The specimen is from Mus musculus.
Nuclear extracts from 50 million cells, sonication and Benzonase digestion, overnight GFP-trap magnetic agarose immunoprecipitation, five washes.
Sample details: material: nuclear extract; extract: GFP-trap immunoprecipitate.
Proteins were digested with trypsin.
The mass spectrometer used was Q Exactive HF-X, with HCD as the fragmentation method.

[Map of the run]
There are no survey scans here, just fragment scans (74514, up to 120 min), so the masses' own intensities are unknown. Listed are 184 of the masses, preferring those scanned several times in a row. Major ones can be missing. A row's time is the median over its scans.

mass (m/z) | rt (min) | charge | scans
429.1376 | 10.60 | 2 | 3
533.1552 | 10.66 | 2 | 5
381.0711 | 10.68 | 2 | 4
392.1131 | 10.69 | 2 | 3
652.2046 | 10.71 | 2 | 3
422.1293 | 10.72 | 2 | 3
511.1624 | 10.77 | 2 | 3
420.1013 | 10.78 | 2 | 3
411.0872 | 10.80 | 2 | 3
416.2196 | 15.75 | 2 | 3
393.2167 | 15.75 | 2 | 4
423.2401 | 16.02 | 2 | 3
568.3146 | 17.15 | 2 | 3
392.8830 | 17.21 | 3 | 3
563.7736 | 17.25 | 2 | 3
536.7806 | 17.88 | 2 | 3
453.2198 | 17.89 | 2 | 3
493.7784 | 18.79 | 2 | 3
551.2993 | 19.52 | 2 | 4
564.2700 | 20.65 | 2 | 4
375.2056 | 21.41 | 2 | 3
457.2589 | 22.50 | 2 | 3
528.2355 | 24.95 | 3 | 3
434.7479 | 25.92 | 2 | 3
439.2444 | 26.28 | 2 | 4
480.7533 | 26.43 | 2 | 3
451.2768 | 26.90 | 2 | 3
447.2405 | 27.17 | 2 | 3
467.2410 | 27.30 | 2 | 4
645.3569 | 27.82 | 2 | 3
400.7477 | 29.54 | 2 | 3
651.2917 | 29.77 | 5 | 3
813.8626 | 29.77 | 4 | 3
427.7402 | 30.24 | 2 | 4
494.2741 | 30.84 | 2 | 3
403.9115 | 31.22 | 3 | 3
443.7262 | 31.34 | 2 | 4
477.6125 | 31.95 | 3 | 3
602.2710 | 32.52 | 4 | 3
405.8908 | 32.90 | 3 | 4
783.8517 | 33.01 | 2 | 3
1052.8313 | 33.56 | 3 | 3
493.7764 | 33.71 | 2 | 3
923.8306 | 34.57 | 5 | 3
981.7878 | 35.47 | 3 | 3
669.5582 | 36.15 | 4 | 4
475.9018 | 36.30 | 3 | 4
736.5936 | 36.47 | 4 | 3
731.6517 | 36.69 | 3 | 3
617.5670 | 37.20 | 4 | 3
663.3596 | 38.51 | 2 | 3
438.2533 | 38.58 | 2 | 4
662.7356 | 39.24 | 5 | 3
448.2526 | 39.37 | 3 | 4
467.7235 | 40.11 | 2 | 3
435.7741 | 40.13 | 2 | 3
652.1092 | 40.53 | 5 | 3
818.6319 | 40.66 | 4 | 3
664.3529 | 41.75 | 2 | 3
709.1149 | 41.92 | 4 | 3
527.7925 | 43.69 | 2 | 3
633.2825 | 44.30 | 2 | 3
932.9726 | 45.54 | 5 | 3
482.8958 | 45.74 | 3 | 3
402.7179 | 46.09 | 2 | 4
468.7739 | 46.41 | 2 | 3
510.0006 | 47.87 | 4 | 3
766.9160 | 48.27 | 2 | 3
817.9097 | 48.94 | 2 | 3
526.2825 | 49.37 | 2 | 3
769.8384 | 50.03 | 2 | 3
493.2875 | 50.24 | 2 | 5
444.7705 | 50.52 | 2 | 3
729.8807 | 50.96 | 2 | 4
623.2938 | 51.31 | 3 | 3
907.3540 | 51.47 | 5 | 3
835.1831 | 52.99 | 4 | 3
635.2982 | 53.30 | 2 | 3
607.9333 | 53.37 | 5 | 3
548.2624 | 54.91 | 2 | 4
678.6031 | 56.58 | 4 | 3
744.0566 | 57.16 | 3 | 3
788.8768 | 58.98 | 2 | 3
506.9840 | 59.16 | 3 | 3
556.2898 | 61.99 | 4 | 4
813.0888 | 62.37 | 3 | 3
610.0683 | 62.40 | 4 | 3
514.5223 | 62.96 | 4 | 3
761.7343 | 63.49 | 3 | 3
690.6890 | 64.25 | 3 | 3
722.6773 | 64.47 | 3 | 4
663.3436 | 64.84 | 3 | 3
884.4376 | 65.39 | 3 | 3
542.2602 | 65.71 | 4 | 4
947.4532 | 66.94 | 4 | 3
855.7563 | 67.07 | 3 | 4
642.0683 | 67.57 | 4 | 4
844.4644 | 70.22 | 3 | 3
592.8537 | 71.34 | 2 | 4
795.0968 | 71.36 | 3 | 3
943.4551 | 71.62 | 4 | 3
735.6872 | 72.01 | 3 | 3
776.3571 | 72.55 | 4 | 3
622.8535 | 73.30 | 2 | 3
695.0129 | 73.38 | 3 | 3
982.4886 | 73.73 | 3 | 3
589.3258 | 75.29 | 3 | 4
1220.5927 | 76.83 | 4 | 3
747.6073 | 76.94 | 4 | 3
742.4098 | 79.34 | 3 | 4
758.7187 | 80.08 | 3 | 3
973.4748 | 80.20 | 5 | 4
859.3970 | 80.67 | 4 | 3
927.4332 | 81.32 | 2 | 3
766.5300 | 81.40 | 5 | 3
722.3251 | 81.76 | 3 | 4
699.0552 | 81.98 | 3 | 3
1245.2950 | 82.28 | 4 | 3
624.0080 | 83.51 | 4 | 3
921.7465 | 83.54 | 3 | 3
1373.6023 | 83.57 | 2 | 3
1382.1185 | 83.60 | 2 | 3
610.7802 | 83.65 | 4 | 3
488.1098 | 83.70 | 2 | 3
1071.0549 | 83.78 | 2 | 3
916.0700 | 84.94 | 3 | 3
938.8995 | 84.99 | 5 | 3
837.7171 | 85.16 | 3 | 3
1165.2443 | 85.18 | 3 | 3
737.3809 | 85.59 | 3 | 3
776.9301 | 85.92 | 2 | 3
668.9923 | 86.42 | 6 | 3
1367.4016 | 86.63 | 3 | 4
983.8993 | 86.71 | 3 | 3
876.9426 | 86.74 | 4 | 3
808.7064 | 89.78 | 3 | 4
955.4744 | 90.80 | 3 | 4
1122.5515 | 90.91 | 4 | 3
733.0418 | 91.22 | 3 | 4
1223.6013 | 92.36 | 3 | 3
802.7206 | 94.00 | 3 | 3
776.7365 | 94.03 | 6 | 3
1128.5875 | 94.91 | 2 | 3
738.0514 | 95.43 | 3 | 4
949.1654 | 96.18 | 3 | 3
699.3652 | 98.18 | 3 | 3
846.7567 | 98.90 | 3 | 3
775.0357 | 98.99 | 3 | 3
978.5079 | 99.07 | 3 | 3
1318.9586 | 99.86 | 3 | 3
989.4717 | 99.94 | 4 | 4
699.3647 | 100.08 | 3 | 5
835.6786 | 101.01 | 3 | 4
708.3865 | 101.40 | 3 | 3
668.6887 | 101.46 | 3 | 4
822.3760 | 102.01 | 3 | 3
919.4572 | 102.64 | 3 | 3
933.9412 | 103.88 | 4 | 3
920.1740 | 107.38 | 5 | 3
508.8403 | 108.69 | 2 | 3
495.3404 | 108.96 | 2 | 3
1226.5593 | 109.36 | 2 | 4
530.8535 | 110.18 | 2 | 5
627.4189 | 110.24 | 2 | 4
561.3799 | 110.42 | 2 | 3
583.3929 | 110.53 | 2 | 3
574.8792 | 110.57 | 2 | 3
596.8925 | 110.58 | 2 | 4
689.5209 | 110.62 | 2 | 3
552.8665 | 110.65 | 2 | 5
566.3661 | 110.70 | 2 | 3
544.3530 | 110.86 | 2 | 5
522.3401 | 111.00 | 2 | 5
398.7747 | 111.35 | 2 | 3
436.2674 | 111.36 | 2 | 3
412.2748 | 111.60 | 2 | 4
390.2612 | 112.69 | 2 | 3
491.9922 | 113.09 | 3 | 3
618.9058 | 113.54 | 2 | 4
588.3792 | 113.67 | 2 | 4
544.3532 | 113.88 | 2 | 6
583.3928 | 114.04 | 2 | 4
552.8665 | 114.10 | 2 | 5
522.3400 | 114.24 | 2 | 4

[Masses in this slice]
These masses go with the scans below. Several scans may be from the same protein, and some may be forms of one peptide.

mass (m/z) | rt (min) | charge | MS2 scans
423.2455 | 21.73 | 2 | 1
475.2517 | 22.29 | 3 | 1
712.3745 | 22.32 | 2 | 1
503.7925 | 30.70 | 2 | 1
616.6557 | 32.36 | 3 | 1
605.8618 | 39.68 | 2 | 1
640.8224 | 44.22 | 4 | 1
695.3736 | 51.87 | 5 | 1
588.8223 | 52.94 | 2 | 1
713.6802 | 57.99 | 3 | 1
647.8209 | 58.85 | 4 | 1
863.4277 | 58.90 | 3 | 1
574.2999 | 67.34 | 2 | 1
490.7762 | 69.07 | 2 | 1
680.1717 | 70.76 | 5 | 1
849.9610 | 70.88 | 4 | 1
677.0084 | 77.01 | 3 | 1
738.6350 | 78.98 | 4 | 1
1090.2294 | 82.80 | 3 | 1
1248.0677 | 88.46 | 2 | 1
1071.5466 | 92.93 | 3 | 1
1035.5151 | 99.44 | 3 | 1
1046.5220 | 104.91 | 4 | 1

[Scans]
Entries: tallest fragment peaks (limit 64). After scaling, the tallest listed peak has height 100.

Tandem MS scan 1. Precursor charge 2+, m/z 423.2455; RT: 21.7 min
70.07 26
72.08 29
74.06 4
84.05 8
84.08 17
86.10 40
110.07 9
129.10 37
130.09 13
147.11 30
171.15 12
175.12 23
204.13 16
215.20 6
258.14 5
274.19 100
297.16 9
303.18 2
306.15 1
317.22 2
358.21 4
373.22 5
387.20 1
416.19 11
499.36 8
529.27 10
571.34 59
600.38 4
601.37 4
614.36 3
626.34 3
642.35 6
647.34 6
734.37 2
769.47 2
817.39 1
Sequences that fit:
1. RSGDILGK: 0.80
Protein: Structural maintenance of chromosomes flexible hinge domain-containing protein 1 (Smchd1, Q6P5D8), if the peptide is right
Fragment assignments:
immonium K-NH3 84.08
immonium L/I 86.10
y1-H2O 129.10
y1-NH3 130.09
y1 147.11
y2 204.13
y3 317.22
b4 416.19
b5 529.27
a6 614.36
b6 642.35

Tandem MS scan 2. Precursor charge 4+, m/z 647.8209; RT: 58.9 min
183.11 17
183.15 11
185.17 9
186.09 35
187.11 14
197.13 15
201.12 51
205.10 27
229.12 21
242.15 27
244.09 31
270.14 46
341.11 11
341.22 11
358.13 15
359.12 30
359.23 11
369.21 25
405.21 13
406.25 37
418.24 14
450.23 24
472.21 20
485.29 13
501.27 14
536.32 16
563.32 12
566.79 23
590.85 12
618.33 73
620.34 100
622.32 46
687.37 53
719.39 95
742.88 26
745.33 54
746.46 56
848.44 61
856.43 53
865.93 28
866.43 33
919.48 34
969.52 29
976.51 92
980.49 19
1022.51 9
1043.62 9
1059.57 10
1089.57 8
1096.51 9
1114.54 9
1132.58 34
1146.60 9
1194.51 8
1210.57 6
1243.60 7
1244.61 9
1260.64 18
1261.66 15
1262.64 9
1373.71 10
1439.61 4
Sequences that fit:
1. LSSVNEDLDNQLQYLHTPDMKK: 0.99
Protein: Structural maintenance of chromosomes flexible hinge domain-containing protein 1 (Smchd1, Q6P5D8)
Fragment assignments:
b2-H2O 183.11
b2 201.12
b3-H2O 270.14
int. NED-H2O 341.11
int. DNQ 358.13
int. NED 359.12
b4-H2O 369.21
int. LQY 405.21
y3 406.25
b5 501.27
y9(2+) 566.79
y5 618.33
y10-NH3(2+) 622.32
y11(2+) 687.37
y12-NH3(2+) 742.88
b7 745.33
y7 856.43
y14(2+) 865.93
y14(2+) M+1 866.43
y8 969.52
y9 1132.58
y10-NH3 1243.60
y10-NH3 M+1 1244.61
y10 1260.64

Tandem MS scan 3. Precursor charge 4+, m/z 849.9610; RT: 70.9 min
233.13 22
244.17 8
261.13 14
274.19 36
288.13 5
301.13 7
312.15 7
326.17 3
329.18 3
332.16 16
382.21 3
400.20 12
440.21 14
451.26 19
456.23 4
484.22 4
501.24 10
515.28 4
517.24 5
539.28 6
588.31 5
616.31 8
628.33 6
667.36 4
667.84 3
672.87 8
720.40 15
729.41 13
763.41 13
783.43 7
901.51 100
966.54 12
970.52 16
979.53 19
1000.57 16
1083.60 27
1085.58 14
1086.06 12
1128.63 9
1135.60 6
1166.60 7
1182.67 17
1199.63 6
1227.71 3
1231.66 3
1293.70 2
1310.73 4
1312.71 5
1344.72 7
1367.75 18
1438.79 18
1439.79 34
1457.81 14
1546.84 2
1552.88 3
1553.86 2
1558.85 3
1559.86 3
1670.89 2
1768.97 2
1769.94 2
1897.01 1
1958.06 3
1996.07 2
Sequences that fit:
1. VNWTPEVNKEHLVQGLLPDVQVPTSVKDVR: 0.90
Protein: Structural maintenance of chromosomes flexible hinge domain-containing protein 1 (Smchd1, Q6P5D8)
Fragment assignments:
y2 274.19
int. WT 288.13
int. NW 301.13
int. PDV 312.15
int. PEV 326.17
b3 400.20
int. PEVN 440.21
y8(2+) 451.26
b4-NH3 484.22
b4 501.24
int. PDVQV 539.28
int. PTSVKD 628.33
b11(2+) 667.84
y13(2+) 720.40
y8 901.51
y18-H2O(2+) 966.54
b17-H2O(2+) 970.52
b17(2+) 979.53
y9 1000.57
b19(2+) 1085.58
y10 1128.63
y11 1227.71
y13 1439.79
y14 1552.88
b17 1958.06

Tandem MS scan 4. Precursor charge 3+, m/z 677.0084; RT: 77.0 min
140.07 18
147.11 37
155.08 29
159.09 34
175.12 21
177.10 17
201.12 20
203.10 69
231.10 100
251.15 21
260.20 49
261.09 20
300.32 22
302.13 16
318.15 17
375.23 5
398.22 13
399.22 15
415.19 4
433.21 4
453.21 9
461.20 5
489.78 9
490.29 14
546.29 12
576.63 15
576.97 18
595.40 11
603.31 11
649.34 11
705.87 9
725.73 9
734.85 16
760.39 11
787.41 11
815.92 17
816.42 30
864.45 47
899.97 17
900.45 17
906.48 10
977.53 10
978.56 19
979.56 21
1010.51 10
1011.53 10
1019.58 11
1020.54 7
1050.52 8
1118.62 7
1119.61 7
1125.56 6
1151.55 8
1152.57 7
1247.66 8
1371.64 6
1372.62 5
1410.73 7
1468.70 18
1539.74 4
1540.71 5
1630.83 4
Sequences that fit:
1. TEAPGYYEVIRFPMDLK: 0.99
Protein: Histone acetyltransferase KAT2B (Kat2b, Q9JHD1)
Fragment assignments:
y1 147.11
int. PG 155.08
a2 203.10
b2 231.10
y2 260.20
b3 302.13
int. PGY 318.15
y3 375.23
y14(3+) 576.63
y14(3+) M+1 576.97
y5 603.31
y11(2+) 705.87
y12(2+) 787.41
y13(2+) 815.92
y13(2+) M+1 816.42
y14(2+) 864.45
y15(2+) 899.97
y7 906.48
y8 1019.58
y9 1118.62
y10 1247.66
y11 1410.73
y13 1630.83

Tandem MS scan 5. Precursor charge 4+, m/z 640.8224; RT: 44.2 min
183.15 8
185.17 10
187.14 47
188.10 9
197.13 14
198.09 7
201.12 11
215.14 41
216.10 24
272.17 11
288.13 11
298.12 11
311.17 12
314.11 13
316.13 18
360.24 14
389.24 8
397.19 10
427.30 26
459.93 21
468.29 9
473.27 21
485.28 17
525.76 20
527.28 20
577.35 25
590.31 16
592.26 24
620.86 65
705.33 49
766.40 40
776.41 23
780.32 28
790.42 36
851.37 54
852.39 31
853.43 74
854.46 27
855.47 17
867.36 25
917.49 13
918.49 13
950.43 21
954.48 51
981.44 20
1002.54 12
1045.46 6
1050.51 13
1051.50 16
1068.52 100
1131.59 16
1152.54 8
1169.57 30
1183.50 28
Sequences that fit:
1. FTRQGDFESDHSGYVRPLPVPR: 0.90
Protein: Structural maintenance of chromosomes flexible hinge domain-containing protein 1 (Smchd1, Q6P5D8)
Fragment assignments:
y2 272.17
y12(3+) 459.93
y4 468.29
y14(3+) 527.28
y10(2+) 577.35
b5 590.31
y11(2+) 620.86
b6 705.33
y14(2+) 790.42
b8 981.44
b10 1183.50

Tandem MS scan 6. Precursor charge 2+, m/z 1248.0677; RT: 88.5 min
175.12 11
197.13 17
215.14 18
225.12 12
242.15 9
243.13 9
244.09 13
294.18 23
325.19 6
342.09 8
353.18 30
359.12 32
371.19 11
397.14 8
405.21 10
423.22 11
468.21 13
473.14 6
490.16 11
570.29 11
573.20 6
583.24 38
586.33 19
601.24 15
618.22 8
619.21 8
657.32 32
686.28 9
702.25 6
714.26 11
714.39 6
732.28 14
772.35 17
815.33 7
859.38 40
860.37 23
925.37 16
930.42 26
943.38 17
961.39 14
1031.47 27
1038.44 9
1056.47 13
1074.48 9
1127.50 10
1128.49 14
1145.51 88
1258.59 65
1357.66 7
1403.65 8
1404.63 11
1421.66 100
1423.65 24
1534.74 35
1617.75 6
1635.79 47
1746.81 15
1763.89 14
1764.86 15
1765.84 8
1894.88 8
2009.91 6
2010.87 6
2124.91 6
Sequences that fit:
1. EIQDDMQTLYINTASDSFEFK: 0.99
Protein: Structural maintenance of chromosomes flexible hinge domain-containing protein 1 (Smchd1, Q6P5D8)
Fragment assignments:
a2 215.14
b2-H2O 225.12
int. IQ 242.15
b2 243.13
int. QD 244.09
y2 294.18
b3-H2O 353.18
int. QDD 359.12
b3 371.19
y3-H2O 405.21
y3 423.22
b4-H2O 468.21
int. QDDM 490.16
y4 570.29
b5-H2O 583.24
b5 601.24
y5 657.32
b6 732.28
y6 772.35
y7 859.38
y8 930.42
b8-H2O 943.38
b8 961.39
y9 1031.47
b9-H2O 1056.47
b9 1074.48
y10-H2O 1127.50
y10-NH3 1128.49
y10 1145.51
y11 1258.59
y12-H2O 1403.65
y12-NH3 1404.63
y12 1421.66
y13 1534.74
y14 1635.79
y15-NH3 1746.81
y16 1894.88
y17 2009.91

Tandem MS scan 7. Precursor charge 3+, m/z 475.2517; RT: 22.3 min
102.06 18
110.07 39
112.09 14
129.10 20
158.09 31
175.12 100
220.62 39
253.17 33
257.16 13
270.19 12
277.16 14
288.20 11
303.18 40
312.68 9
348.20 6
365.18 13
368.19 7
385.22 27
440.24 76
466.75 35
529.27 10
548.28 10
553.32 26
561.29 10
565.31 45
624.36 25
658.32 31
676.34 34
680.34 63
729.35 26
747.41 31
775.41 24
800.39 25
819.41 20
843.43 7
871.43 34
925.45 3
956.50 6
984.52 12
Sequences that fit:
1. TRAEAEAAAIHGAR: 0.99
Protein: RNA-binding protein 26 (Rbm26, Q6NZN0)
Fragment assignments:
immonium E 102.06
immonium H 110.07
immonium R-NH3 112.09
y1-NH3 158.09
y1 175.12
y4(2+) 220.62
y5(2+) 277.16
y3 303.18
y6(2+) 312.68
y7(2+) 348.20
b7(2+) 365.18
y4 440.24
b5 529.27
y11(2+) 548.28
y5 553.32
b11(2+) 561.29
y6 624.36
b6 658.32
b7 729.35
b8 800.39
a9 843.43
b9 871.43
b10 984.52
Looks chimeric with: LRDYQVR (2+, m/z 475.26): b2 270.19, b3 385.22, y4 565.31, b5 676.34, y5 680.34, b6 775.41

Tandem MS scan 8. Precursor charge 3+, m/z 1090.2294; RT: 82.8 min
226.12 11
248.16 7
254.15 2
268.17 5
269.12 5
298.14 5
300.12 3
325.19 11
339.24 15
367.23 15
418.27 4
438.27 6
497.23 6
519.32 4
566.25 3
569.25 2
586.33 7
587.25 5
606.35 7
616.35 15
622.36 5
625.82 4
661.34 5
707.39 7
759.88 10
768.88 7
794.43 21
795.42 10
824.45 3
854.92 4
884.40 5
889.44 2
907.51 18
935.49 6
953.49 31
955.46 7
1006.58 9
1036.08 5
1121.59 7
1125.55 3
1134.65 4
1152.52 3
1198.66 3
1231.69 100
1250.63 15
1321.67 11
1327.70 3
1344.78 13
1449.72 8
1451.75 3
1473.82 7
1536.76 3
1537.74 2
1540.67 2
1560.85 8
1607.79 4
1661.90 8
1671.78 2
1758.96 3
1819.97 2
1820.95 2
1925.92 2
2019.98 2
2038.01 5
Sequences that fit:
1. LGPVPSATTEPAEAQSATSELPQVLSTSTGLTK: 0.99
Protein: a variant or close relative of RNA-binding protein 26 (Rbm26, Q6NZN0)
Fragment assignments:
int. PQ 226.12
y2 248.16
int. GPV 254.15
b3 268.17
int. EPA 298.14
int. PQV 325.19
a4 339.24
b4 367.23
y4 418.27
int. LPQV 438.27
int. PAEAQ 497.23
y5 519.32
y6 606.35
y12(2+) 616.35
b7 622.36
y7 707.39
y8 794.43
b9 824.45
y9 907.51
b10-H2O 935.49
b10 953.49
y10 1006.58
b12 1121.59
y11 1134.65
y12 1231.69
b13 1250.63
b14 1321.67
y13 1344.78
b15 1449.72
y14 1473.82
b16 1536.76
y15 1560.85
b17 1607.79
y16 1661.90
y18 1819.97
b21-H2O 2019.98
b21 2038.01

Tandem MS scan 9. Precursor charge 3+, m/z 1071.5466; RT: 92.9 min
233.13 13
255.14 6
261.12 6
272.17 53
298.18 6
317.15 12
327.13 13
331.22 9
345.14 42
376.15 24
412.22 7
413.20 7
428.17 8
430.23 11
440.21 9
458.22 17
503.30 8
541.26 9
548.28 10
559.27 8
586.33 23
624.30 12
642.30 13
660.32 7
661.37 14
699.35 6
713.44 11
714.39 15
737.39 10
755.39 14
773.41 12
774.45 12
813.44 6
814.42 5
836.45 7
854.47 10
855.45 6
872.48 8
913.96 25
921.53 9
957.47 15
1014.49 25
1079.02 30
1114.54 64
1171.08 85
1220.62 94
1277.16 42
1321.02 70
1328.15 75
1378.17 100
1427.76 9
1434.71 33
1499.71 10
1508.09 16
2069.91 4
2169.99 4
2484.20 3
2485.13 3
Sequences that fit:
1. GSAEITTLVLAENSPGRDSTEYFIIFEPR: 0.99
Protein: Structural maintenance of chromosomes flexible hinge domain-containing protein 1 (Smchd1, Q6P5D8)
Fragment assignments:
y2-NH3 255.14
y2 272.17
a4 317.15
b4-H2O 327.13
b4 345.14
a5 430.23
b5-H2O 440.21
b5 458.22
b6-H2O 541.26
y4 548.28
b6 559.27
b7-H2O 642.30
b7 660.32
y5 661.37
b8-H2O 755.39
b8 773.41
y6 774.45
b9-H2O 854.47
b9 872.48
y15(2+) 913.96
y7 921.53
y16(2+) 957.47
y17(2+) 1014.49
y18(2+) 1079.02
y19(2+) 1114.54
y20(2+) 1171.08
y21(2+) 1220.62
y22(2+) 1277.16
y12-NH3 1499.71

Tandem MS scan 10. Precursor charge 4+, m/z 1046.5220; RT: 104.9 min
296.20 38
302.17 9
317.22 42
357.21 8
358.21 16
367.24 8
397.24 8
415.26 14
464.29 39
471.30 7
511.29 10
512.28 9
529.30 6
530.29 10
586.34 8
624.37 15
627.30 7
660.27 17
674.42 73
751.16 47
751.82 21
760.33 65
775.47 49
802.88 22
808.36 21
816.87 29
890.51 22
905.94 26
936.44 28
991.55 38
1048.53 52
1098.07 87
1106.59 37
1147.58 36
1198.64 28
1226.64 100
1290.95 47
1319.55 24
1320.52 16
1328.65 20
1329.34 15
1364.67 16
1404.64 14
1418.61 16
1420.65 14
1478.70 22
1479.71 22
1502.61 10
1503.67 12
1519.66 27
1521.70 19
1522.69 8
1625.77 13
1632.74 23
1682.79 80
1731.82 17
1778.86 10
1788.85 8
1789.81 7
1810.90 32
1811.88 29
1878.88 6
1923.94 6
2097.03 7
Sequences that fit:
1. LSITDNYGNHTGMDLVGTVVATIKGFNEEDTDTPLFIGK: 0.99
Protein: Structural maintenance of chromosomes flexible hinge domain-containing protein 1 (Smchd1, Q6P5D8)
Fragment assignments:
b3-H2O 296.20
int. SIT 302.17
y3 317.22
int. PLF 358.21
b4-H2O 397.24
b4 415.26
y4 464.29
int. PLFI 471.30
b5-H2O 512.28
b5 530.29
b6-NH3 627.30
y6 674.42
b14-NH3(2+) 751.82
b14(2+) 760.33
y7 775.47
b15-NH3(2+) 808.36
b15(2+) 816.87
y8 890.51
y16(2+) 905.94
b18-H2O(2+) 936.44
y9 991.55
y19(2+) 1048.53
y20(2+) 1098.07
y10 1106.59
y21(2+) 1147.58
y23(2+) 1226.64
y12 1364.67
b13 1404.64
y13 1478.70
y13 M+1 1479.71
b14-NH3 1502.61
b14 1519.66
y14 1625.77
b15 1632.74
y15 1682.79
b16 1731.82
b17 1788.85
y16 1810.90
y17 1923.94

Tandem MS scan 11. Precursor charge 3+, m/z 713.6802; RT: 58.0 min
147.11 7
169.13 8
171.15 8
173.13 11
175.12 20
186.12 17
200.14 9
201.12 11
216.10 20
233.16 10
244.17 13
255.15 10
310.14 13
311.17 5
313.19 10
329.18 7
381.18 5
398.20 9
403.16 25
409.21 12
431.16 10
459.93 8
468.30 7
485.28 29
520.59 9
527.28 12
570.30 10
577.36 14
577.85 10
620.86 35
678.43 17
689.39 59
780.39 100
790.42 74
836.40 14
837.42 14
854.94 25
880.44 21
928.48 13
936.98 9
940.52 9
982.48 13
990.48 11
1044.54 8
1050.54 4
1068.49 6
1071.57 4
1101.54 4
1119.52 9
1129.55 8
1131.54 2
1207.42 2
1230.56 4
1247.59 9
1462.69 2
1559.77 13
Sequences that fit:
1. (pyro)-QGDFESDHSGYVRPLPVPR: 0.99
Protein: Structural maintenance of chromosomes flexible hinge domain-containing protein 1 (Smchd1, Q6P5D8)
Fragment assignments:
y1 175.12
y3(2+) 186.12
y2-NH3 255.15
a4 403.16
b4 431.16
y11(2+) 620.86
y6 678.43
y12(2+) 689.39
y14(2+) 790.42
y15(2+) 854.94
y16(2+) 928.48

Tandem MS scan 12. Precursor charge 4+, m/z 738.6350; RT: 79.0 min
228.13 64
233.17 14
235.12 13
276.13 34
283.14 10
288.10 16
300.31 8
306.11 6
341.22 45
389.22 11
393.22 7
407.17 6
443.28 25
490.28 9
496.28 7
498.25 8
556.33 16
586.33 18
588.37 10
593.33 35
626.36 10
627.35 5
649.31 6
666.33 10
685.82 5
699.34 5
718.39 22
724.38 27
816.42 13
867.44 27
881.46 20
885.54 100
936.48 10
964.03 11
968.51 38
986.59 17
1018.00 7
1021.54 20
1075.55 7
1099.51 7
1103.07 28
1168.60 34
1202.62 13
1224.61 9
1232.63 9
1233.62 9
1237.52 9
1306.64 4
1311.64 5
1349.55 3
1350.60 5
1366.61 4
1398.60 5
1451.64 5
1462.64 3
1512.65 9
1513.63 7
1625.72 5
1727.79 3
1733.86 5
Sequences that fit:
1. NLIFQMYDEGEREINITPSLAEKIK: 0.90
Protein: Structural maintenance of chromosomes flexible hinge domain-containing protein 1 (Smchd1, Q6P5D8)
Fragment assignments:
b2 228.13
int. FQ 276.13
b3 341.22
int. IFQ 389.22
int. FQM 407.17
y8(2+) 443.28
int. PSLAE 498.25
y5 588.37
int. PSLAEK 626.36
y8 885.54
y17(2+) 964.03
y9 986.59
y18(2+) 1021.54
y19(2+) 1103.07
y20(2+) 1168.60
y21(2+) 1232.63
b13 1625.72

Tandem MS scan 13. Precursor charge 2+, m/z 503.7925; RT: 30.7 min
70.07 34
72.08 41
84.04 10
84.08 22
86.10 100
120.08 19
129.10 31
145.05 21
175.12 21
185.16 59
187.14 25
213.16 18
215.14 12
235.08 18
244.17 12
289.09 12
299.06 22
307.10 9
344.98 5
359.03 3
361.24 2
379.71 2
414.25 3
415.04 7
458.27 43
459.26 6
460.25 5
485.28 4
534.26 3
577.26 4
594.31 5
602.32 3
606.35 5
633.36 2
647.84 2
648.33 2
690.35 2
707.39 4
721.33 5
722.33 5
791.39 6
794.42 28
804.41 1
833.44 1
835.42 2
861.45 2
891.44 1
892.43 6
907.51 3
Against scan 8, the neutral mass is about 2262.10 Da lighter. The peaks in common include scan 8's y6, y7, y8 and y9.
Sequences that fit:
1. VLSTSTGLTK: 0.99
Protein: RNA-binding protein 26 (Rbm26, Q6NZN0)
Fragment assignments:
immonium V 72.08
immonium K-NH3 84.08
immonium L/I 86.10
y1-H2O 129.10
a2 185.16
b2 213.16
y3 361.24
y6 606.35
y7 707.39
y8 794.42
y9 907.51

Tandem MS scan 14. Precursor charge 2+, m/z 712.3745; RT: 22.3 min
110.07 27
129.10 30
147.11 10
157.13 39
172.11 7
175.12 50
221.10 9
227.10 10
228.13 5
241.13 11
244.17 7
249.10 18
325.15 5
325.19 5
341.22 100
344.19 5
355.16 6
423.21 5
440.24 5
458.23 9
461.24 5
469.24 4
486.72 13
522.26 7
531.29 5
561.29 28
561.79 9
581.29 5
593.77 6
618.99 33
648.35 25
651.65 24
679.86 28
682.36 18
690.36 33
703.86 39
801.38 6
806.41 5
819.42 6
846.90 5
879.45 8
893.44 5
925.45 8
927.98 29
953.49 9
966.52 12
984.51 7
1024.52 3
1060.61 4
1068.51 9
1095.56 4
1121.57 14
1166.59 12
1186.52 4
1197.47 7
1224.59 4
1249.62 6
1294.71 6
The same neutral mass as scan 7, in a different charge state and at about the same time. The peaks in common include that scan's b10, b11(2+), y1 and y4.
Sequences that fit:
1. TRAEAEAAAIHGAR: 0.90
Protein: RNA-binding protein 26 (Rbm26, Q6NZN0)
Fragment assignments:
immonium H 110.07
y1 175.12
b2-NH3 241.13
y4-NH3 423.21
y4 440.24
b11(2+) 561.29
b12-NH3(2+) 581.29
p-NH3(2+) 703.86
y10 966.52
b10 984.51
y11 1095.56
b11 1121.57
y12 1166.59
b13 1249.62

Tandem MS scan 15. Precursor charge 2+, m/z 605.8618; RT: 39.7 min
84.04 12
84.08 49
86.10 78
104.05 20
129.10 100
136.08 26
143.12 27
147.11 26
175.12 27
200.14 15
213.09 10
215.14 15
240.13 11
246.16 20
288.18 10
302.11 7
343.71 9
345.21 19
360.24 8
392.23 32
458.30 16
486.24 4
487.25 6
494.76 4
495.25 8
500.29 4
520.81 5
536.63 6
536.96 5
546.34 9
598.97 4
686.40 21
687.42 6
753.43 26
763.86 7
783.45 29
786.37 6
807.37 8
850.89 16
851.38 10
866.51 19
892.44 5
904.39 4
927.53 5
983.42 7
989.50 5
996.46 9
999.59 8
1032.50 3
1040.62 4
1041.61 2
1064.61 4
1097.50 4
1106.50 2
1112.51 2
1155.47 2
Sequences that fit:
1. GIITRPDLPTK: 0.99
Protein: Structural maintenance of chromosomes flexible hinge domain-containing protein 1 (Smchd1, Q6P5D8)
Fragment assignments:
immonium K-NH3 84.08
immonium L/I 86.10
y1-H2O 129.10
a2 143.12
y1 147.11
y3 345.21
y4 458.30
y9(2+) 520.81
b7 753.43
b8 866.51
y8 927.53
b10 1064.61

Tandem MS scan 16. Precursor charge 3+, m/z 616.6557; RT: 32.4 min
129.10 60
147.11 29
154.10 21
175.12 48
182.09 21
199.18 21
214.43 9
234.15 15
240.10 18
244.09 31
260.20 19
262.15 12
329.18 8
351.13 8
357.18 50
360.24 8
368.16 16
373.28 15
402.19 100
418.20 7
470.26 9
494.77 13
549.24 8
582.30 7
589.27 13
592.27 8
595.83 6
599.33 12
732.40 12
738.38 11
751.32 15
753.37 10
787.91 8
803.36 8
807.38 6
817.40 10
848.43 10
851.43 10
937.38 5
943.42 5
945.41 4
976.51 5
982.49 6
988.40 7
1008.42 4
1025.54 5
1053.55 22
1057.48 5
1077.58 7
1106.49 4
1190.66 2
Sequences that fit:
1. QQQMAALTKEKDELSK: 0.90
Protein: Structural maintenance of chromosomes flexible hinge domain-containing protein 1 (Smchd1, Q6P5D8)
Fragment assignments:
y1-H2O 129.10
y1 147.11
y2 234.15
b2-NH3 240.10
b3-NH3 368.16
y10(2+) 595.83
y13(2+) 732.40
b7-H2O 753.37
y14-NH3(2+) 787.91
y7 848.43
b15(2+) 851.43
y8 976.51
y9 1077.58
y10 1190.66

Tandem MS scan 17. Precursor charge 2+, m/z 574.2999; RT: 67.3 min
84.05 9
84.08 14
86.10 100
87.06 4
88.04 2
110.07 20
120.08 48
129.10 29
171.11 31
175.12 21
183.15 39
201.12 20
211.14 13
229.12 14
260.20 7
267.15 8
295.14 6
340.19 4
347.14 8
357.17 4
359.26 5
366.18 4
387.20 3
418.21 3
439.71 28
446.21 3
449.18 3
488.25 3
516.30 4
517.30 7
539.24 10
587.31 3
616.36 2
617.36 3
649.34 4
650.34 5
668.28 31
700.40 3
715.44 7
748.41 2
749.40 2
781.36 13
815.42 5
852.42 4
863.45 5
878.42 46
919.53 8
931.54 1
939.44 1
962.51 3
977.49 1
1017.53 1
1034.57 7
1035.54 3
Sequences that fit:
1. GLVPIECFNR: 0.99
Protein: Structural maintenance of chromosomes flexible hinge domain-containing protein 1 (Smchd1, Q6P5D8)
Fragment assignments:
immonium E-H2O 84.05
immonium L/I 86.10
immonium N 87.06
immonium F 120.08
b2 171.11
y1 175.12
int. PI-CO 183.15
int. PI 211.14
int. PIE 340.19
y7(2+) 439.71
y4 539.24
y5 668.28
y6 781.36
y7 878.42
y8 977.49

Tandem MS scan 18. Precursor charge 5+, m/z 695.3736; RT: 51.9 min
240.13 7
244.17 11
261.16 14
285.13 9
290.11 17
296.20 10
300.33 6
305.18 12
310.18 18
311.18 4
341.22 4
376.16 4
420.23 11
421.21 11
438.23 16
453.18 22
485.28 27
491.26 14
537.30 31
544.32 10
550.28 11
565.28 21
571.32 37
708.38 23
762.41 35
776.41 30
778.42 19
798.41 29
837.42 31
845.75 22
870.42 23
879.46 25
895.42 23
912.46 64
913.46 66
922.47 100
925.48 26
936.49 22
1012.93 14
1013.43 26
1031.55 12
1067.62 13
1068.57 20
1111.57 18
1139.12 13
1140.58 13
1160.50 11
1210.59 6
Sequences that fit:
1. GKPVVEGSLEKKPPFEKPSIEQGVNNFVQYK: 0.60
Protein: Histone acetyltransferase KAT2B (Kat2b, Q9JHD1), if the peptide is right
Fragment assignments:
int. PVV 296.20
y2 310.18
int. NNF 376.16
y3-H2O 420.23
y3-NH3 421.21
y3 438.23
y4 537.30
y6 798.41
y7-NH3 895.42
y7 912.46
y7 M+1 913.46
y9 1068.57
b21(2+) 1139.12

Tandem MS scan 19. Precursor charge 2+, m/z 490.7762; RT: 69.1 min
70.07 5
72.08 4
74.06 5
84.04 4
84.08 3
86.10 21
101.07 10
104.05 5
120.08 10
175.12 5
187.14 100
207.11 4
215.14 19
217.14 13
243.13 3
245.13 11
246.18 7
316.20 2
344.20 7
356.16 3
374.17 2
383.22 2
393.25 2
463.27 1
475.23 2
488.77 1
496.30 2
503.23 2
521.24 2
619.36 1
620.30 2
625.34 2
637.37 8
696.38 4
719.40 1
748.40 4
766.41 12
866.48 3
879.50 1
Sequences that fit:
1. TLEFPFVK: 0.99
Protein: Structural maintenance of chromosomes flexible hinge domain-containing protein 1 (Smchd1, Q6P5D8)
Fragment assignments:
immonium P 70.07
immonium V 72.08
a1 74.06
immonium E-H2O 84.04
immonium K-NH3 84.08
immonium L/I 86.10
immonium F 120.08
a2 187.14
b2 215.14
int. LE 243.13
int. FP 245.13
y2 246.18
int. PFV 344.20
int. EFP-H2O 356.16
int. EFP 374.17
y3 393.25
int. EFPF 521.24
y5 637.37
y6-H2O 748.40
y6 766.41
y7 879.50

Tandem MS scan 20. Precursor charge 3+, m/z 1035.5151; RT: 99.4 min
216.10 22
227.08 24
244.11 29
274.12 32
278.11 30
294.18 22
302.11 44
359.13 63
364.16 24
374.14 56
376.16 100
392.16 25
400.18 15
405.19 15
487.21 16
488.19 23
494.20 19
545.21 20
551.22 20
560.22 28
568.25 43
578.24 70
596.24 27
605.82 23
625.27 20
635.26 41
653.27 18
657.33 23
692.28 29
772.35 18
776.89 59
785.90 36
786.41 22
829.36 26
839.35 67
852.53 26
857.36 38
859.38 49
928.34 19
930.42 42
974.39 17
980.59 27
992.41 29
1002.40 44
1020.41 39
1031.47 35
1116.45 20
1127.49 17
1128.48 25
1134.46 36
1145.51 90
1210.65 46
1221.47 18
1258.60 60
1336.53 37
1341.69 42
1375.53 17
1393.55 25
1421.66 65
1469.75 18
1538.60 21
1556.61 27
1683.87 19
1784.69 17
Compared with scan 6, this peptide measures about 609.40 Da heavier. Shared peaks include scan 6's y5, y6, y7, y8, y9, y10, y11 and y12. Moved by the same mass: that scan's b2 to 852.53 (b7 here), b3 to 980.59 (b8 here), b5 to 1210.65 (b10 here), b6 to 1341.69 (b11 here), b9 to 1683.87 (b14 here).
Sequences that fit:
1. IINLREIQDDMQTLYINTASDSFEFK: 0.99
Protein: Structural maintenance of chromosomes flexible hinge domain-containing protein 1 (Smchd1, Q6P5D8)
Fragment assignments:
y2 294.18
b10(2+) 605.82
y5 657.33
y6 772.35
b13-H2O(2+) 776.89
b13(2+) 785.90
b7 852.53
y7 859.38
y8 930.42
b8 980.59
y9 1031.47
y10-H2O 1127.49
y10-NH3 1128.48
y10 1145.51
b10 1210.65
y11 1258.60
b11 1341.69
y12 1421.66
b12 1469.75
b14 1683.87

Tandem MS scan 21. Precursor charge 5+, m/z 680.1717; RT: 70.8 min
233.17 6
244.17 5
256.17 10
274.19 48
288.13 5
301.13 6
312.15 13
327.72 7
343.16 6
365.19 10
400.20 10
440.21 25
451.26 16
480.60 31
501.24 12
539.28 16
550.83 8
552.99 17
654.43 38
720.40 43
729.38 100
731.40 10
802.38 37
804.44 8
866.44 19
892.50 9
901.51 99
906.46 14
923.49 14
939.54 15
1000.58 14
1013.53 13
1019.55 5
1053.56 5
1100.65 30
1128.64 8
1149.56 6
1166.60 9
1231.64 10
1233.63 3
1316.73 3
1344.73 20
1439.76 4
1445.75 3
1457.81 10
The same neutral mass as scan 3, in a different charge state and at about the same time. Recurring here: scan 3's b3, b4, y2, y8, y8(2+), y9, y10 and y13(2+).
Sequences that fit:
1. VNWTPEVNKEHLVQGLLPDVQVPTSVKDVR: 0.90
Protein: Structural maintenance of chromosomes flexible hinge domain-containing protein 1 (Smchd1, Q6P5D8)
Fragment assignments:
y2 274.19
int. PDV 312.15
int. EVN 343.16
b3 400.20
int. PEVN 440.21
y8(2+) 451.26
y13(3+) 480.60
b4 501.24
int. PDVQV 539.28
y13(2+) 720.40
b15(2+) 866.44
y8 901.51
y9 1000.58
b18-NH3(2+) 1019.55
y10 1128.64

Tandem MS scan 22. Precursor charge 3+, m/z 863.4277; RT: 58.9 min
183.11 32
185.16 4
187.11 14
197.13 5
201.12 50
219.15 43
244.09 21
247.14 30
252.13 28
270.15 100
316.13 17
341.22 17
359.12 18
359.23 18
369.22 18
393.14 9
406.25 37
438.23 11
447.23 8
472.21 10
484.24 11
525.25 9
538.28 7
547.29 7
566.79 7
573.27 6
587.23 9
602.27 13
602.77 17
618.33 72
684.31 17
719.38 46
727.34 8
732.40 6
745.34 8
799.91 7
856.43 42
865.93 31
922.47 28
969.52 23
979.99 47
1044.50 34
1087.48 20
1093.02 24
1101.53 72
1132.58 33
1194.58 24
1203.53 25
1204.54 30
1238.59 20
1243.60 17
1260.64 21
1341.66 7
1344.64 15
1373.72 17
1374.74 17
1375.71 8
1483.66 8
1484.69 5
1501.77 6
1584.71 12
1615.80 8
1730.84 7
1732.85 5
The same neutral mass as scan 2, at another charge and at about the same time. The peaks in common include that scan's y3, y5, y7, y8, y9, y9(2+), y10 and y14(2+).
Sequences that fit:
1. LSSVNEDLDNQLQYLHTPDMKK: 0.99
Protein: Structural maintenance of chromosomes flexible hinge domain-containing protein 1 (Smchd1, Q6P5D8)
Fragment assignments:
b2-H2O 183.11
int. SV 187.11
b2 201.12
int. NE 244.09
y4-H2O(2+) 252.13
b3-H2O 270.15
int. NED 359.12
b4-H2O 369.22
y3 406.25
b5-NH3 484.24
y9(2+) 566.79
y5 618.33
y6 719.38
b7-H2O 727.34
b7 745.34
y13-NH3(2+) 799.91
y7 856.43
y14(2+) 865.93
y15(2+) 922.47
y8 969.52
y16(2+) 979.99
y17(2+) 1044.50
b10 1087.48
y18-NH3(2+) 1093.02
y18(2+) 1101.53
y9 1132.58
y20(2+) 1194.58
y10-NH3 1243.60
y10 1260.64
y11 1373.72
y12 1501.77
y13 1615.80
y14 1730.84
b15 1732.85

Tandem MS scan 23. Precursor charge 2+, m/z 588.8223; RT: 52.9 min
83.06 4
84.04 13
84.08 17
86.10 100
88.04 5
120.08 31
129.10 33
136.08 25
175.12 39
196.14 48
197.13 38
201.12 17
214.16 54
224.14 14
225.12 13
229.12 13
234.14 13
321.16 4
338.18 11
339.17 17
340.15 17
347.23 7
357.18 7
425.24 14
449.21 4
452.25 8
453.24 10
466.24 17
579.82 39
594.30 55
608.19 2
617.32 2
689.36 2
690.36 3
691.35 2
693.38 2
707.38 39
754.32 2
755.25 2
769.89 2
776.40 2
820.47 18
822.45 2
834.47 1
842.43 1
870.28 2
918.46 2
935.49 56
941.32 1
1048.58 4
Sequences that fit:
1. QIDLIQQYR: 0.99
Protein: Structural maintenance of chromosomes flexible hinge domain-containing protein 1 (Smchd1, Q6P5D8)
Fragment assignments:
immonium Q-NH3 84.04
immonium L/I 86.10
immonium D 88.04
immonium Y 136.08
y1 175.12
int. ID-CO 201.12
a2 214.16
b2-H2O 224.14
b2-NH3 225.12
int. ID 229.12
y2-NH3 321.16
y2 338.18
b3-H2O 339.17
b3-NH3 340.15
b3 357.18
y3-NH3 449.21
b4-H2O 452.25
b4-NH3 453.24
y3 466.24
p-H2O(2+) 579.82
y4 594.30
y5-NH3 690.36
y5 707.38
y6 820.47
y7 935.49
y8 1048.58

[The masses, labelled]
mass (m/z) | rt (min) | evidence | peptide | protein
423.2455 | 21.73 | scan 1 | RSGDILGK (uncertain) | Smchd1, if the peptide is right
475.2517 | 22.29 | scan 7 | TRAEAEAAAIHGAR | Rbm26
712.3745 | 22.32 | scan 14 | TRAEAEAAAIHGAR | Rbm26
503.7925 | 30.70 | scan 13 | VLSTSTGLTK | Rbm26
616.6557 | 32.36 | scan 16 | QQQMAALTKEKDELSK | Smchd1
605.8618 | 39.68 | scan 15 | GIITRPDLPTK | Smchd1
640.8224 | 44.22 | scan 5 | FTRQGDFESDHSGYVRPLPVPR | Smchd1
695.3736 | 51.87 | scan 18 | GKPVVEGSLEKKPPFEKPSIEQGVNNFVQYK (uncertain) | Kat2b, if the peptide is right
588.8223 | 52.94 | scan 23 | QIDLIQQYR | Smchd1
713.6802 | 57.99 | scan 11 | (pyro)-QGDFESDHSGYVRPLPVPR | Smchd1
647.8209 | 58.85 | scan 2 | LSSVNEDLDNQLQYLHTPDMKK | Smchd1
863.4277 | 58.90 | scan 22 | LSSVNEDLDNQLQYLHTPDMKK | Smchd1
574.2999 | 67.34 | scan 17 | GLVPIECFNR | Smchd1
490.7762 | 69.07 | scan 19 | TLEFPFVK | Smchd1
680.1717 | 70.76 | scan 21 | VNWTPEVNKEHLVQGLLPDVQVPTSVKDVR | Smchd1
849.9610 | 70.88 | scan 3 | VNWTPEVNKEHLVQGLLPDVQVPTSVKDVR | Smchd1
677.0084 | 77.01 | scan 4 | TEAPGYYEVIRFPMDLK | Kat2b
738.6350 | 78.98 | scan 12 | NLIFQMYDEGEREINITPSLAEKIK | Smchd1
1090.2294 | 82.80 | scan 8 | LGPVPSATTEPAEAQSATSELPQVLSTSTGLTK | a variant or close relative of Rbm26
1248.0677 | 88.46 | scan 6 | EIQDDMQTLYINTASDSFEFK | Smchd1
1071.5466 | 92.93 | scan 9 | GSAEITTLVLAENSPGRDSTEYFIIFEPR | Smchd1
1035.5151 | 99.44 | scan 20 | IINLREIQDDMQTLYINTASDSFEFK | Smchd1
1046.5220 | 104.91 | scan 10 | LSITDNYGNHTGMDLVGTVVATIKGFNEEDTDTPLFIGK | Smchd1

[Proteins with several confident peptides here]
- Scans 2, 3, 5, 6, 9, 10, 11, 12, 15, 16, 17, 19, 20, 21, 22 and 23: 14 peptides of Structural maintenance of chromosomes flexible hinge domain-containing protein 1 (Smchd1, Q6P5D8). These scans cover residues 205-226, 389-414, 499-508, 581-591, 1069-1123, 1520-1558, 1561-1597, 1621-1636, 1906-1914 and 1920-1941 of its 2007 residues. Scan 1 may belong here too.
- Scans 7, 8, 13 and 14: 3 peptides of RNA-binding protein 26 (Rbm26, Q6NZN0) or of its close relatives.